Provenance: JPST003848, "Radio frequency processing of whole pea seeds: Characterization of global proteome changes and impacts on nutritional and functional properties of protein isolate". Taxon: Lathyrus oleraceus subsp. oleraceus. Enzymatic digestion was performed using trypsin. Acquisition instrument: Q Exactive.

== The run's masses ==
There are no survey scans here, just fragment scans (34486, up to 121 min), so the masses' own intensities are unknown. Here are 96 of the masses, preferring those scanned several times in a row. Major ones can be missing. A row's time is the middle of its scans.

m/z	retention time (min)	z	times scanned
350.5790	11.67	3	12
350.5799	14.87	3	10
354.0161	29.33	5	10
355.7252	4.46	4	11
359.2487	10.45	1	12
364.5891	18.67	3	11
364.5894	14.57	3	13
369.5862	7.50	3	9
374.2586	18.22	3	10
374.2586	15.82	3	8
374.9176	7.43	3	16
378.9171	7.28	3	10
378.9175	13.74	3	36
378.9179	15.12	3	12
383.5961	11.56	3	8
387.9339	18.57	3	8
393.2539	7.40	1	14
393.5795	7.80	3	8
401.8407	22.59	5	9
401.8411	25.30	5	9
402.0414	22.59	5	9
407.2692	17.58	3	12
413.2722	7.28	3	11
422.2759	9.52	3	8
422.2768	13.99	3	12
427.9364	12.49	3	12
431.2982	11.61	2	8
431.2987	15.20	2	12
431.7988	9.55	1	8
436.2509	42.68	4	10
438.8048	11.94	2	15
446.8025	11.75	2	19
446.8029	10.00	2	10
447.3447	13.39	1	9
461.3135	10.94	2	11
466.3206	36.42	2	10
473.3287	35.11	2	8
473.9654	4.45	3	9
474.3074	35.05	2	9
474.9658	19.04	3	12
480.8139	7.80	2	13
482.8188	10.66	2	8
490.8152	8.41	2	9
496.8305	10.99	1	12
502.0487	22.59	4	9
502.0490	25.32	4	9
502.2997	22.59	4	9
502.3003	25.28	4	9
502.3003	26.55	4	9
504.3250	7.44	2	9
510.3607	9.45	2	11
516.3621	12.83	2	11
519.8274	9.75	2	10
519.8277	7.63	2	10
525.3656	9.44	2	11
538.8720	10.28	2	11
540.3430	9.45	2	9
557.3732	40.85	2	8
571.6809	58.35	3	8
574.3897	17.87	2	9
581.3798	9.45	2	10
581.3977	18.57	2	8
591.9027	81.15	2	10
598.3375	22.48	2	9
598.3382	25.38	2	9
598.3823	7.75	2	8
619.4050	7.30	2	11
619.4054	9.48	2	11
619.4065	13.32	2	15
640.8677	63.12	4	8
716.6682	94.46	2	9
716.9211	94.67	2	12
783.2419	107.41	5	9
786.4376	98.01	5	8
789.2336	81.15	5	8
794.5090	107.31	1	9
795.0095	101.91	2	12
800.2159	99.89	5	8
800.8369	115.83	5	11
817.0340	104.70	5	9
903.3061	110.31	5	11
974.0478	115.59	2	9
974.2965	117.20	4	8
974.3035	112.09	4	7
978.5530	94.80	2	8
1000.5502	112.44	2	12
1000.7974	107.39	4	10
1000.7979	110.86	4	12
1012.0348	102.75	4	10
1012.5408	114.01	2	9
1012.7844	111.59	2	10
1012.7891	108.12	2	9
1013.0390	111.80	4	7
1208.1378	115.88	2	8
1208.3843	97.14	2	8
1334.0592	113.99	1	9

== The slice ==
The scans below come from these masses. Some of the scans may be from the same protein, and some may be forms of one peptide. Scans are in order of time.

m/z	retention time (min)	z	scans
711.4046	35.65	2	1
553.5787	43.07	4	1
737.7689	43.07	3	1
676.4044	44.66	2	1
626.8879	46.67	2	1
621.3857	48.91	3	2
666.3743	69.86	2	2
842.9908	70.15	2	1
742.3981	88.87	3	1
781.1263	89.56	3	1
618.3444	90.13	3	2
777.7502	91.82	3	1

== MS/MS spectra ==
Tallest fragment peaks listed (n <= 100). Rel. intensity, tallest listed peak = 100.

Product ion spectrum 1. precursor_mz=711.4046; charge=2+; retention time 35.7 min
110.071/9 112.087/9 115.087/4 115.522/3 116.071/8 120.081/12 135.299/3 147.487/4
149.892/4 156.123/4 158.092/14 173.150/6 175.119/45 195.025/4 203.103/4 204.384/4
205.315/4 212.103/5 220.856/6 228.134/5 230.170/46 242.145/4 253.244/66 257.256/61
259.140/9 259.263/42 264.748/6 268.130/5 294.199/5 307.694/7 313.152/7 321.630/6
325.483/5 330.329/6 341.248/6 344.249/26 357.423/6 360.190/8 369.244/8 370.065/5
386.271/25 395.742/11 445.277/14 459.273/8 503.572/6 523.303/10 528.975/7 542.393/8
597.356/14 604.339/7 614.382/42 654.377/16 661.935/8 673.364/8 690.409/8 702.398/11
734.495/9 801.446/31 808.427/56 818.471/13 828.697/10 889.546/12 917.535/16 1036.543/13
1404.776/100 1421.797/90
What it could be:
1. (tmt)-RIDGFVQTTR (prob. 99%)
Assignments: 175.119 [y1]; 604.339 [y5]; 808.427 [y7]; 1036.543 [y9]; 386.271 [b1]; 614.382 [b3]; 818.471 [b5]; 917.535 [b6]; 459.273 [b6++]; 523.303 [b7++]; 158.092 [y1-NH3]; 259.140 [y2-NH3]; 360.190 [y3-NH3]; 597.356 [b3-NH3]; 654.377 [b4-NH3]; 801.446 [b5-NH3]; 889.546 [a6]; 702.398 [precursor-H2O++]; 1421.797 [precursor]; 112.087 [Imm-R-NH3]; 120.081 [Imm-F]; 230.170 [tag ion]

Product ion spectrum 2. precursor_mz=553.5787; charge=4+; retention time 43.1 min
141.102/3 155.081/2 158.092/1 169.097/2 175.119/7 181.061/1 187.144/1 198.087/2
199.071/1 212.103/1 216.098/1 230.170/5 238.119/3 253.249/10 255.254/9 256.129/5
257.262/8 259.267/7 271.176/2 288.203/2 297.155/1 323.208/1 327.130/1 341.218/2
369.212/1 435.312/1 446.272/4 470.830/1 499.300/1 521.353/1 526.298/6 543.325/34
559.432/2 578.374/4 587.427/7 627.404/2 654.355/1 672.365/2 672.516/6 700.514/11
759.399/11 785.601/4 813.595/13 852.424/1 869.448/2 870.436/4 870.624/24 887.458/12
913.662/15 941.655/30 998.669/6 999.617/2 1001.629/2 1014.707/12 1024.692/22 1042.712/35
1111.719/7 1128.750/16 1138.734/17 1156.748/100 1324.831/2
What it could be:
1. (tmt)-K(tmt)IIGATNPAQSEPGTIR (prob. 99%)
Assignments: 175.119 [y1]; 288.203 [y2]; 446.272 [y4]; 543.325 [y5]; 672.365 [y6]; 759.399 [y7]; 887.458 [y8]; 587.427 [b1]; 700.514 [b2]; 813.595 [b3]; 870.624 [b4]; 941.655 [b5]; 1042.712 [b6]; 1156.748 [b7]; 627.404 [b8++]; 1324.831 [b9]; 158.092 [y1-NH3]; 271.176 [y2-NH3]; 526.298 [y5-NH3]; 654.355 [y6-H2O]; 869.448 [y8-H2O]; 870.436 [y8-NH3]; 1024.692 [b6-H2O]; 1138.734 [b7-H2O]; 559.432 [a1]; 672.516 [a2]; 785.601 [a3]; 913.662 [a5]; 1014.707 [a6]; 1128.750 [a7]; 141.102 [PA-CO internal]; 155.081 [PG internal]; 169.097 [PA internal]; 198.087 [TN-H2O internal]; 212.103 [NP internal]; 216.098 [TN internal]; 238.119 [PGT-H2O internal]; 256.129 [PGT internal]; 297.155 [PAQ internal]; 369.212 [PGTI internal]; 230.170 [tag ion]

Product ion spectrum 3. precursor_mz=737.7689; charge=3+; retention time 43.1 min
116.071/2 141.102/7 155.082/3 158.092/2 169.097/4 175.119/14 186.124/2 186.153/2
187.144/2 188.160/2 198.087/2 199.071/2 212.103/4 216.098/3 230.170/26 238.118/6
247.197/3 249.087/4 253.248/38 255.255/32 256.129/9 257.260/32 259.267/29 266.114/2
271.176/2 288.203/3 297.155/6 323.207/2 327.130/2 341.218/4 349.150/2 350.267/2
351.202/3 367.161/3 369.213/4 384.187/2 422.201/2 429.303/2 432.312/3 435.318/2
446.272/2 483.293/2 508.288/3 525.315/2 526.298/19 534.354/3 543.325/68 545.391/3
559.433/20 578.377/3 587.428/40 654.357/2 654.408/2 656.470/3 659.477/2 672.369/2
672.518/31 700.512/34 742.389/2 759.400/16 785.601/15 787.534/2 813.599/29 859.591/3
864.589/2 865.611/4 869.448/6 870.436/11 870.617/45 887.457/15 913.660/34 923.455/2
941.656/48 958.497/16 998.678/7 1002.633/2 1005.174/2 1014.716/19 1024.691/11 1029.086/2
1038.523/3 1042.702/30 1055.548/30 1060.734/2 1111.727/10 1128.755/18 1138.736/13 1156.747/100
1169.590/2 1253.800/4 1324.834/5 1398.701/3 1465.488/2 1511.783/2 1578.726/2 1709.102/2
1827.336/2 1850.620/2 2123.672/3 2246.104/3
Same neutral mass as scan 2, in a different charge state and at about the same time. The peaks in common include that scan's b9, y1, y2, y4, y5, y6, y7 and y8.
What it could be:
1. (tmt)-K(tmt)IIGATNPAQSEPGTIR (prob. 99%)
Assignments: 175.119 [y1]; 288.203 [y2]; 446.272 [y4]; 543.325 [y5]; 672.369 [y6]; 759.400 [y7]; 887.457 [y8]; 958.497 [y9]; 1055.548 [y10]; 1169.590 [y11]; 1398.701 [y14]; 1511.783 [y15]; 587.428 [b1]; 700.512 [b2]; 813.599 [b3]; 870.617 [b4]; 941.656 [b5]; 1042.702 [b6]; 1156.747 [b7]; 1253.800 [b8]; 1324.834 [b9]; 158.092 [y1-NH3]; 271.176 [y2-NH3]; 186.124 [y3-H2O++]; 525.315 [y5-H2O]; 526.298 [y5-NH3]; 654.357 [y6-H2O]; 869.448 [y8-H2O]; 870.436 [y8-NH3]; 1038.523 [y10-NH3]; 1024.691 [b6-H2O]; 1138.736 [b7-H2O]; 654.408 [b9-NH3++]; 559.433 [a1]; 672.518 [a2]; 785.601 [a3]; 913.660 [a5]; 1128.755 [a7]; 141.102 [PA-CO internal]; 155.082 [PG internal]; 169.097 [PA internal]; 198.087 [TN-H2O internal]; 212.103 [NP internal]; 216.098 [TN internal]; 238.118 [PGT-H2O internal]; 256.129 [PGT internal]; 297.155 [PAQ internal]; 369.213 [PGTI internal]; 384.187 [ATNP internal]; 230.170 [tag ion]

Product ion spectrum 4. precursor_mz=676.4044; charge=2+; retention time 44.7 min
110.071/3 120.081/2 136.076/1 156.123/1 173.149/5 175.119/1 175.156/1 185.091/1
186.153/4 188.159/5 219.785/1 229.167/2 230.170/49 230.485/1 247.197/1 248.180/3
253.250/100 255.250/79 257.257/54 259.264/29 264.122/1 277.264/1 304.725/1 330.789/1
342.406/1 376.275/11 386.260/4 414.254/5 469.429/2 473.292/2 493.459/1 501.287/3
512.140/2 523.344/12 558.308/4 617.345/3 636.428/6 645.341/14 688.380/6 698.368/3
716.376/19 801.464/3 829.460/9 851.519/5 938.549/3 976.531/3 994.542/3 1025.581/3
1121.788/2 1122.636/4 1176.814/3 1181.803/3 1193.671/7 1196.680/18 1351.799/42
What it could be:
1. (tmt)-PSSGSAIFK(tmt) (prob. 99%)
Assignments: 376.275 [y1]; 523.344 [y2]; 636.428 [y3]; 851.519 [y6]; 938.549 [y7]; 1025.581 [y8]; 414.254 [b2]; 501.287 [b3]; 558.308 [b4]; 645.341 [b5]; 716.376 [b6]; 829.460 [b7]; 976.531 [b8]; 698.368 [b6-H2O]; 386.260 [a2]; 473.292 [a3]; 617.345 [a5]; 688.380 [a6]; 801.464 [a7]; 1351.799 [precursor]; 120.081 [Imm-F]; 230.170 [tag ion]

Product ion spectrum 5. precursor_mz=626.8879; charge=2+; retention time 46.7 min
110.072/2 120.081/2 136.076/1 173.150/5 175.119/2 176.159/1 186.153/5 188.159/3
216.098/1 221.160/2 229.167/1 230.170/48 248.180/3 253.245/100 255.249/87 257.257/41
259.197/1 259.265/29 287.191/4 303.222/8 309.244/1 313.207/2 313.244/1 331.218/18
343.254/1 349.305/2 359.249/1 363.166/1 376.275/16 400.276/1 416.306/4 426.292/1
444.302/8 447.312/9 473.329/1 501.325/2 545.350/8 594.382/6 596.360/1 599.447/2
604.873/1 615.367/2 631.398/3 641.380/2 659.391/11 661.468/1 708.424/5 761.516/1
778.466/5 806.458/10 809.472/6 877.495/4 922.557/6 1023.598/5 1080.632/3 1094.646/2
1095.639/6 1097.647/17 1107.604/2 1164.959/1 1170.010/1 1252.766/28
What it could be:
1. (tmt)-LTTNFAK(tmt) (prob. 99%)
Assignments: 376.275 [y1]; 447.312 [y2]; 594.382 [y3]; 708.424 [y4]; 809.472 [y5]; 343.254 [b1]; 444.302 [b2]; 545.350 [b3]; 659.391 [b4]; 806.458 [b5]; 877.495 [b6]; 359.249 [y1-NH3]; 426.292 [b2-H2O]; 641.380 [b4-H2O]; 416.306 [a2]; 631.398 [a4]; 778.466 [a5]; 1252.766 [precursor]; 120.081 [Imm-F]; 230.170 [tag ion]

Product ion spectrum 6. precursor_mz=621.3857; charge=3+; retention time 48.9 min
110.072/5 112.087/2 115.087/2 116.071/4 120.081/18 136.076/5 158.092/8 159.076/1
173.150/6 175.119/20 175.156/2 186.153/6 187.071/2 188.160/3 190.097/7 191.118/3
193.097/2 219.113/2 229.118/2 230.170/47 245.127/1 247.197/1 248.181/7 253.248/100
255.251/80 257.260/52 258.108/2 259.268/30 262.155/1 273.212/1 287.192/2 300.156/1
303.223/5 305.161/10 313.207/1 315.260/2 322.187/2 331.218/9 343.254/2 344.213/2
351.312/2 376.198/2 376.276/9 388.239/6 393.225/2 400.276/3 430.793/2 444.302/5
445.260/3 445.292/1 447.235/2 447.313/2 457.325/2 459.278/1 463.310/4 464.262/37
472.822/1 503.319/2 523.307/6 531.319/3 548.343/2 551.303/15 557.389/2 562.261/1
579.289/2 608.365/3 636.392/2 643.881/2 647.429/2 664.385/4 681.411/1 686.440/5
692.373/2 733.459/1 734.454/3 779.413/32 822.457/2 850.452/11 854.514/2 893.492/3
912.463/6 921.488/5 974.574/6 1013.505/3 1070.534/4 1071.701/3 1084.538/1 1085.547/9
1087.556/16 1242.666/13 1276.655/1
What it could be:
1. (tmt)-LGMK(tmt)PTEAISK(tmt) (prob. 90%)
Assignments: 376.276 [y1]; 463.310 [y2]; 647.429 [y4]; 974.574 [y7]; 343.254 [b1]; 400.276 [b2]; 531.319 [b3]; 608.365 [b7++]; 643.881 [b8++]; 315.260 [a1]; 503.319 [a3]; 230.170 [tag ion]

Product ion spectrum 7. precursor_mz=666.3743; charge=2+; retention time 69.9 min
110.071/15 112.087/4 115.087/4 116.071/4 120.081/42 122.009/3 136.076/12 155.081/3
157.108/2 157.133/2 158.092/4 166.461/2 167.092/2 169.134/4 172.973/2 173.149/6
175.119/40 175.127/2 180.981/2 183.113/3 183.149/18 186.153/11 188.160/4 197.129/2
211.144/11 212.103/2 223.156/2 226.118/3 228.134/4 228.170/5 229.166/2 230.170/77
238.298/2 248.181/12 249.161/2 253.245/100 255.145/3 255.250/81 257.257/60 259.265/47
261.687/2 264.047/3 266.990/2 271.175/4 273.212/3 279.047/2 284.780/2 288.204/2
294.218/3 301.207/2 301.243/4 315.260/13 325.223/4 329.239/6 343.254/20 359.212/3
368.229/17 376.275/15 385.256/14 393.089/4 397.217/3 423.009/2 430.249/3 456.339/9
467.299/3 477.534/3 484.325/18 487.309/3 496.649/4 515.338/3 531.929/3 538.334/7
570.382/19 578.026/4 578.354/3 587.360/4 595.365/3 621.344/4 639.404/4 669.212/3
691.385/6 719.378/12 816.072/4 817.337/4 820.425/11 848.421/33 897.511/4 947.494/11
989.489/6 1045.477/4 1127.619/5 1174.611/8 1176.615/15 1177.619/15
What it could be:
1. [+229.1629]-LLNC[+45.9877]EVPLR (prob. 90%)
Assignments: 175.119 [y1]; 288.204 [y2]; 385.256 [y3]; 484.325 [y4]; 989.489 [y8]; 343.254 [b1]; 456.339 [b2]; 570.382 [b3]; 719.378 [b4]; 848.421 [b5]; 947.494 [b6]; 157.108 [y1-H2O]; 158.092 [y1-NH3]; 271.175 [y2-NH3]; 368.229 [y3-NH3]; 467.299 [y4-NH3]; 315.260 [a1]; 691.385 [a4]; 820.425 [a5]; 393.089 [NC[+45.9877]E internal]; 112.087 [Imm-R-NH3]; 230.170 [tag ion]

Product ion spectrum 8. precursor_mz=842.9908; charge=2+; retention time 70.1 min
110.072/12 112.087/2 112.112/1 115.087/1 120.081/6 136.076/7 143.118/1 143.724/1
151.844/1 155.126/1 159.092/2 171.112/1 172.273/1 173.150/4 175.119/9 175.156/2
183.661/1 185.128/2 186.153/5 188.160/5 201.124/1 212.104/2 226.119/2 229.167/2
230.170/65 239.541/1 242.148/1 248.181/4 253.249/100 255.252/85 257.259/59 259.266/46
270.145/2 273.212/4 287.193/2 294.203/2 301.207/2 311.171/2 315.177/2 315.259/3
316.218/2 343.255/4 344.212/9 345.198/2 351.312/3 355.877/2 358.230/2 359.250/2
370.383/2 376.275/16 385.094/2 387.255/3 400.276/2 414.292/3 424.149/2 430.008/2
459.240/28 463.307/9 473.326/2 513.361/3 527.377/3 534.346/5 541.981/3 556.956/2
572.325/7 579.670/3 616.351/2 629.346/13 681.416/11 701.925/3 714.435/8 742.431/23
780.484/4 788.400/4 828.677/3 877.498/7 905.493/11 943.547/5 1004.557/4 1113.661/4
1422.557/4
What it could be:
1. (tmt)-NDLGLYVFASK(tmt) (prob. 99%)
Assignments: 376.275 [y1]; 463.307 [y2]; 534.346 [y3]; 681.416 [y4]; 780.484 [y5]; 943.547 [y6]; 1113.661 [y8]; 344.212 [b1]; 459.240 [b2]; 572.325 [b3]; 629.346 [b4]; 742.431 [b5]; 905.493 [b6]; 1004.557 [b7]; 359.250 [y1-NH3]; 316.218 [a1]; 714.435 [a5]; 877.498 [a6]; 120.081 [Imm-F]; 136.076 [Imm-Y]; 230.170 [tag ion]

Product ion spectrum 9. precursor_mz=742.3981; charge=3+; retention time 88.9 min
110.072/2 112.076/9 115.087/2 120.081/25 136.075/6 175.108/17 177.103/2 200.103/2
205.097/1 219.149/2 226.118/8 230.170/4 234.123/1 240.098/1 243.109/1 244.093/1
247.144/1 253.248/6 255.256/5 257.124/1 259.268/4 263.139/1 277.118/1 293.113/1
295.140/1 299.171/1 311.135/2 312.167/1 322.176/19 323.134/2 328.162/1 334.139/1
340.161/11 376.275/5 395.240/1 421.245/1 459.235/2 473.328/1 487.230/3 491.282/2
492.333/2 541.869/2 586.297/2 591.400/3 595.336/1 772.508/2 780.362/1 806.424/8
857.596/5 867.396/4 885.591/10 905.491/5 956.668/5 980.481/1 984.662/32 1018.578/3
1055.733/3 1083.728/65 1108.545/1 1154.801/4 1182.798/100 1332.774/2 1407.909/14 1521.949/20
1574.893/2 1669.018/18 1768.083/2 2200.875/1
What it could be:
1. (tmt)-NFISDVIVQLSGNEASFR (prob. 90%)
Assignments: 780.362 [y7]; 867.396 [y8]; 980.481 [y9]; 1108.545 [y10]; 491.282 [b2]; 806.424 [b5]; 905.491 [b6]; 1018.578 [b7]; 120.081 [Imm-F]; 230.170 [tag ion]

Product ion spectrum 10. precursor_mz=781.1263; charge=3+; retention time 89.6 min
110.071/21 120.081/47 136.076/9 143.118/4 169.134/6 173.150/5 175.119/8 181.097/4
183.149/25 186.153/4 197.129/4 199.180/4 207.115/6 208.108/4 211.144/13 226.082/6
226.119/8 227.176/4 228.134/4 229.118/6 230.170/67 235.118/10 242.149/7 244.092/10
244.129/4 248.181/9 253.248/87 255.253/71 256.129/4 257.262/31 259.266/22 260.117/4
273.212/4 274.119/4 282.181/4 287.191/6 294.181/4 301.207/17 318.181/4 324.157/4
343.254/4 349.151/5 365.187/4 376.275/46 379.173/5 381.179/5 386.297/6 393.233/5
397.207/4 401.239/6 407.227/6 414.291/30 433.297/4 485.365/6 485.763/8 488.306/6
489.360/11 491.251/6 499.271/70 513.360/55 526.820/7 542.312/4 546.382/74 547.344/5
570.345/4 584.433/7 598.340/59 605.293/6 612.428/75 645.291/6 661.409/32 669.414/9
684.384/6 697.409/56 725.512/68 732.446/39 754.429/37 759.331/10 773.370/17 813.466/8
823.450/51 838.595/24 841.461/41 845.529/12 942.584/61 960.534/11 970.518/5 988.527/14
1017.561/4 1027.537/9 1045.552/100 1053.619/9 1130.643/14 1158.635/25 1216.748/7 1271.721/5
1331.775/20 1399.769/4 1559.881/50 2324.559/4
What it could be:
1. (tmt)-GPDVVGSFGLLQPLADGLK(tmt) (prob. 99%)
Assignments: 376.275 [y1]; 489.360 [y2]; 546.382 [y3]; 661.409 [y4]; 732.446 [y5]; 845.529 [y6]; 942.584 [y7]; 287.191 [b1]; 499.271 [b3]; 598.340 [b4]; 697.409 [b5]; 754.429 [b6]; 841.461 [b7]; 988.527 [b8]; 1045.552 [b9]; 1158.635 [b10]; 1271.721 [b11]; 1399.769 [b12]; 1053.619 [y8-NH3]; 526.820 [y8-H2O++]; 823.450 [b7-H2O]; 970.518 [b8-H2O]; 1027.537 [b9-H2O]; 570.345 [a4]; 669.414 [a5]; 813.466 [a7]; 960.534 [a8]; 1017.561 [a9]; 1130.643 [a10]; 183.149 [PL-CO internal]; 199.180 [LL-CO internal]; 211.144 [PL internal]; 226.119 [QP internal]; 227.176 [LL internal]; 242.149 [LQ internal]; 244.092 [ADG internal]; 244.129 [VGS internal]; 282.181 [PLA internal]; 318.181 [FGL internal]; 349.151 [GSFG internal]; 397.207 [PLAD internal]; 120.081 [Imm-F]; 230.170 [tag ion]

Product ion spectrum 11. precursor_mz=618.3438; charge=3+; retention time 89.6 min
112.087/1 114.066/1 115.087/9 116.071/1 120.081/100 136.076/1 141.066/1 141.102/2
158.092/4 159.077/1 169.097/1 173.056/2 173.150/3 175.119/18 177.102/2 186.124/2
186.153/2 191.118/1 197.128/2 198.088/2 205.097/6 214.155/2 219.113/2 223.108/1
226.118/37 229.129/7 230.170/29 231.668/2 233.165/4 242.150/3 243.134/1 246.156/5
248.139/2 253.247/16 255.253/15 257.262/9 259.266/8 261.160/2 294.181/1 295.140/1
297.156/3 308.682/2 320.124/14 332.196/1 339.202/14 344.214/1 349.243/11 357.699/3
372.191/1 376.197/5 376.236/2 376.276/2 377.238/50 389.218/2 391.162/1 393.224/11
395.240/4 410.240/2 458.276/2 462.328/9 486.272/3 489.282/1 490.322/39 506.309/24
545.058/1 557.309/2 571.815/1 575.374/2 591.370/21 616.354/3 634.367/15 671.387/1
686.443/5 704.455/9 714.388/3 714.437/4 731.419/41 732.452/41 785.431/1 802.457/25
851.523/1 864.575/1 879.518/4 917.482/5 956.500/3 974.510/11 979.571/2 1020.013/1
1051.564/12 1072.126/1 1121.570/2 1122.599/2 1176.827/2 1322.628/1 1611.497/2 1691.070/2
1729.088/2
What it could be:
1. (tmt)-FIEIFGDAPQLFAR (prob. 99%)
Assignments: 175.119 [y1]; 246.156 [y2]; 393.224 [y3]; 506.309 [y4]; 634.367 [y5]; 731.419 [y6]; 802.457 [y7]; 917.482 [y8]; 974.510 [y9]; 1121.570 [y10]; 377.238 [b1]; 490.322 [b2]; 732.452 [b4]; 879.518 [b5]; 1051.564 [b7]; 1122.599 [b8]; 158.092 [y1-NH3]; 229.129 [y2-NH3]; 376.197 [y3-NH3]; 489.282 [y4-NH3]; 714.388 [y6-NH3]; 357.699 [y6-NH3++]; 785.431 [y7-NH3]; 956.500 [y9-H2O]; 714.437 [b4-H2O]; 349.243 [a1]; 462.328 [a2]; 591.370 [a3]; 704.455 [a4]; 851.523 [a5]; 141.102 [AP-CO internal]; 169.097 [AP internal]; 173.056 [GD internal]; 177.102 [FG-CO internal]; 191.118 [FA-CO internal]; 205.097 [FG internal]; 214.155 [QL-CO internal]; 219.113 [FA internal]; 226.118 [PQ internal]; 233.165 [IF-CO internal]; 242.150 [QL internal]; 243.134 [IE internal]; 261.160 [IF internal]; 297.156 [APQ internal]; 320.124 [FGD internal]; 332.196 [LFA internal]; 339.202 [PQL internal]; 389.218 [QLF internal]; 391.162 [FGDA internal]; 410.240 [APQL internal]; 486.272 [PQLF internal]; 557.309 [PQLFA internal]; 112.087 [Imm-R-NH3]; 120.081 [Imm-F]; 230.170 [tag ion]

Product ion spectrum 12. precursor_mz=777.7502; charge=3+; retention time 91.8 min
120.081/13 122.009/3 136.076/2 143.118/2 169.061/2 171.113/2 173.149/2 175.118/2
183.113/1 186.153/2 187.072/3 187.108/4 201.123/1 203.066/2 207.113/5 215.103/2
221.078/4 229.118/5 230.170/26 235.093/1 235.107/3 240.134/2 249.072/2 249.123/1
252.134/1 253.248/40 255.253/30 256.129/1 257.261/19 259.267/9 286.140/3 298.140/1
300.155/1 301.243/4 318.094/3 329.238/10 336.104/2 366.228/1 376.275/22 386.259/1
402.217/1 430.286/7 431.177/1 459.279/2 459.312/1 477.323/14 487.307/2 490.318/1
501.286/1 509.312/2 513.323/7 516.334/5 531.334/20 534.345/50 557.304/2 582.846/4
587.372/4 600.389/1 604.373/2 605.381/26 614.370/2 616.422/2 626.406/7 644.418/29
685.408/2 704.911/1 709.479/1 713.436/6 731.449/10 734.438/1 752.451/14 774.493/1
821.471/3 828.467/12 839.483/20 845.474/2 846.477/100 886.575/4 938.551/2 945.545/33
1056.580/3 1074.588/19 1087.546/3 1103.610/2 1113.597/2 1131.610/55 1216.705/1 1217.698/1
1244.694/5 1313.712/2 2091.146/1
What it could be:
1. [+229.1629]-VTTLSDVEGLC[+45.9877]VSFAGTK[+229.1629] (prob. 90%)
Assignments: 376.275 [y1]; 477.323 [y2]; 534.345 [y3]; 605.381 [y4]; 752.451 [y5]; 839.483 [y6]; 938.551 [y7]; 1087.546 [y8]; 329.238 [b1]; 430.286 [b2]; 531.334 [b3]; 644.418 [b4]; 731.449 [b5]; 846.477 [b6]; 945.545 [b7]; 1074.588 [b8]; 1131.610 [b9]; 1244.694 [b10]; 459.312 [y2-H2O]; 516.334 [y3-H2O]; 587.372 [y4-H2O]; 734.438 [y5-H2O]; 821.471 [y6-H2O]; 513.323 [b3-H2O]; 626.406 [b4-H2O]; 713.436 [b5-H2O]; 828.467 [b6-H2O]; 1056.580 [b8-H2O]; 1113.597 [b9-H2O]; 301.243 [a1]; 616.422 [a4]; 1103.610 [a9]; 1216.705 [a10]; 143.118 [GL-CO internal]; 169.061 [EG-H2O internal]; 171.113 [GL internal]; 183.113 [LS-H2O internal]; 187.072 [EG internal]; 187.108 [VS internal]; 201.123 [LS internal]; 203.066 [SD internal]; 207.113 [SF-CO internal]; 215.103 [DV internal]; 221.078 [C[+45.9877]V-CO internal]; 229.118 [VE internal]; 235.107 [SF internal]; 249.072 [C[+45.9877]V internal]; 286.140 [VEG internal]; 300.155 [EGL internal]; 318.094 [C[+45.9877]VS-H2O internal]; 336.104 [C[+45.9877]VS internal]; 431.177 [SDVE internal]; 120.081 [Imm-F]; 230.170 [tag ion]

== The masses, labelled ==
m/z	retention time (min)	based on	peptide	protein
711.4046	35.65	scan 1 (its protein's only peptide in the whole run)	(tmt)-RIDGFVQTTR	Thioredoxin-like protein cxxs1 (A0A9D5H0M8) (rests on one peptide)
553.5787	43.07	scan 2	(tmt)-K(tmt)IIGATNPAQSEPGTIR	NDPK1
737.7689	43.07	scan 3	(tmt)-K(tmt)IIGATNPAQSEPGTIR	NDPK1
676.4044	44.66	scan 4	(tmt)-PSSGSAIFK(tmt)	Galactokinase (A0A9D5AQB7)
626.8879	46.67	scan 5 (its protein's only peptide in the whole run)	(tmt)-LTTNFAK(tmt)	ERCC4 domain-containing protein (A0A9D4VI22) (rests on one peptide)
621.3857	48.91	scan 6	(tmt)-LGMK(tmt)PTEAISK(tmt)	Galactokinase (A0A9D5AQB7)
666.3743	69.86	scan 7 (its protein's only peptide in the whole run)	[+229.1629]-LLNC[+45.9877]EVPLR	NADH dehydrogenase [ubiquinone] iron-sulfur protein 2 (A0A9D4WYW1) (rests on one peptide)
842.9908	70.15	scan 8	(tmt)-NDLGLYVFASK(tmt)	Galactokinase (A0A9D5AQB7)
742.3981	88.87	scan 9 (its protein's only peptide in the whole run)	(tmt)-NFISDVIVQLSGNEASFR	Exportin-1 (A0A9D4YKR5) (rests on one peptide)
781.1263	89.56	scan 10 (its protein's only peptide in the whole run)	(tmt)-GPDVVGSFGLLQPLADGLK(tmt)	NADH-ubiquinone oxidoreductase chain 1 (A0A9D5BKR4) (rests on one peptide)
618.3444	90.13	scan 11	(tmt)-FIEIFGDAPQLFAR	Galactokinase (A0A9D5AQB7)
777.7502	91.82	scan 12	[+229.1629]-VTTLSDVEGLC[+45.9877]VSFAGTK[+229.1629]	Galactokinase (A0A9D5AQB7)

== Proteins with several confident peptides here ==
- Scans 4, 6, 8, 11 and 12: 5 peptides of Galactokinase (KIW84_040829, A0A9D5AQB7). These scans cover residues 39-52, 281-309 and 477-496 of its 497 residues.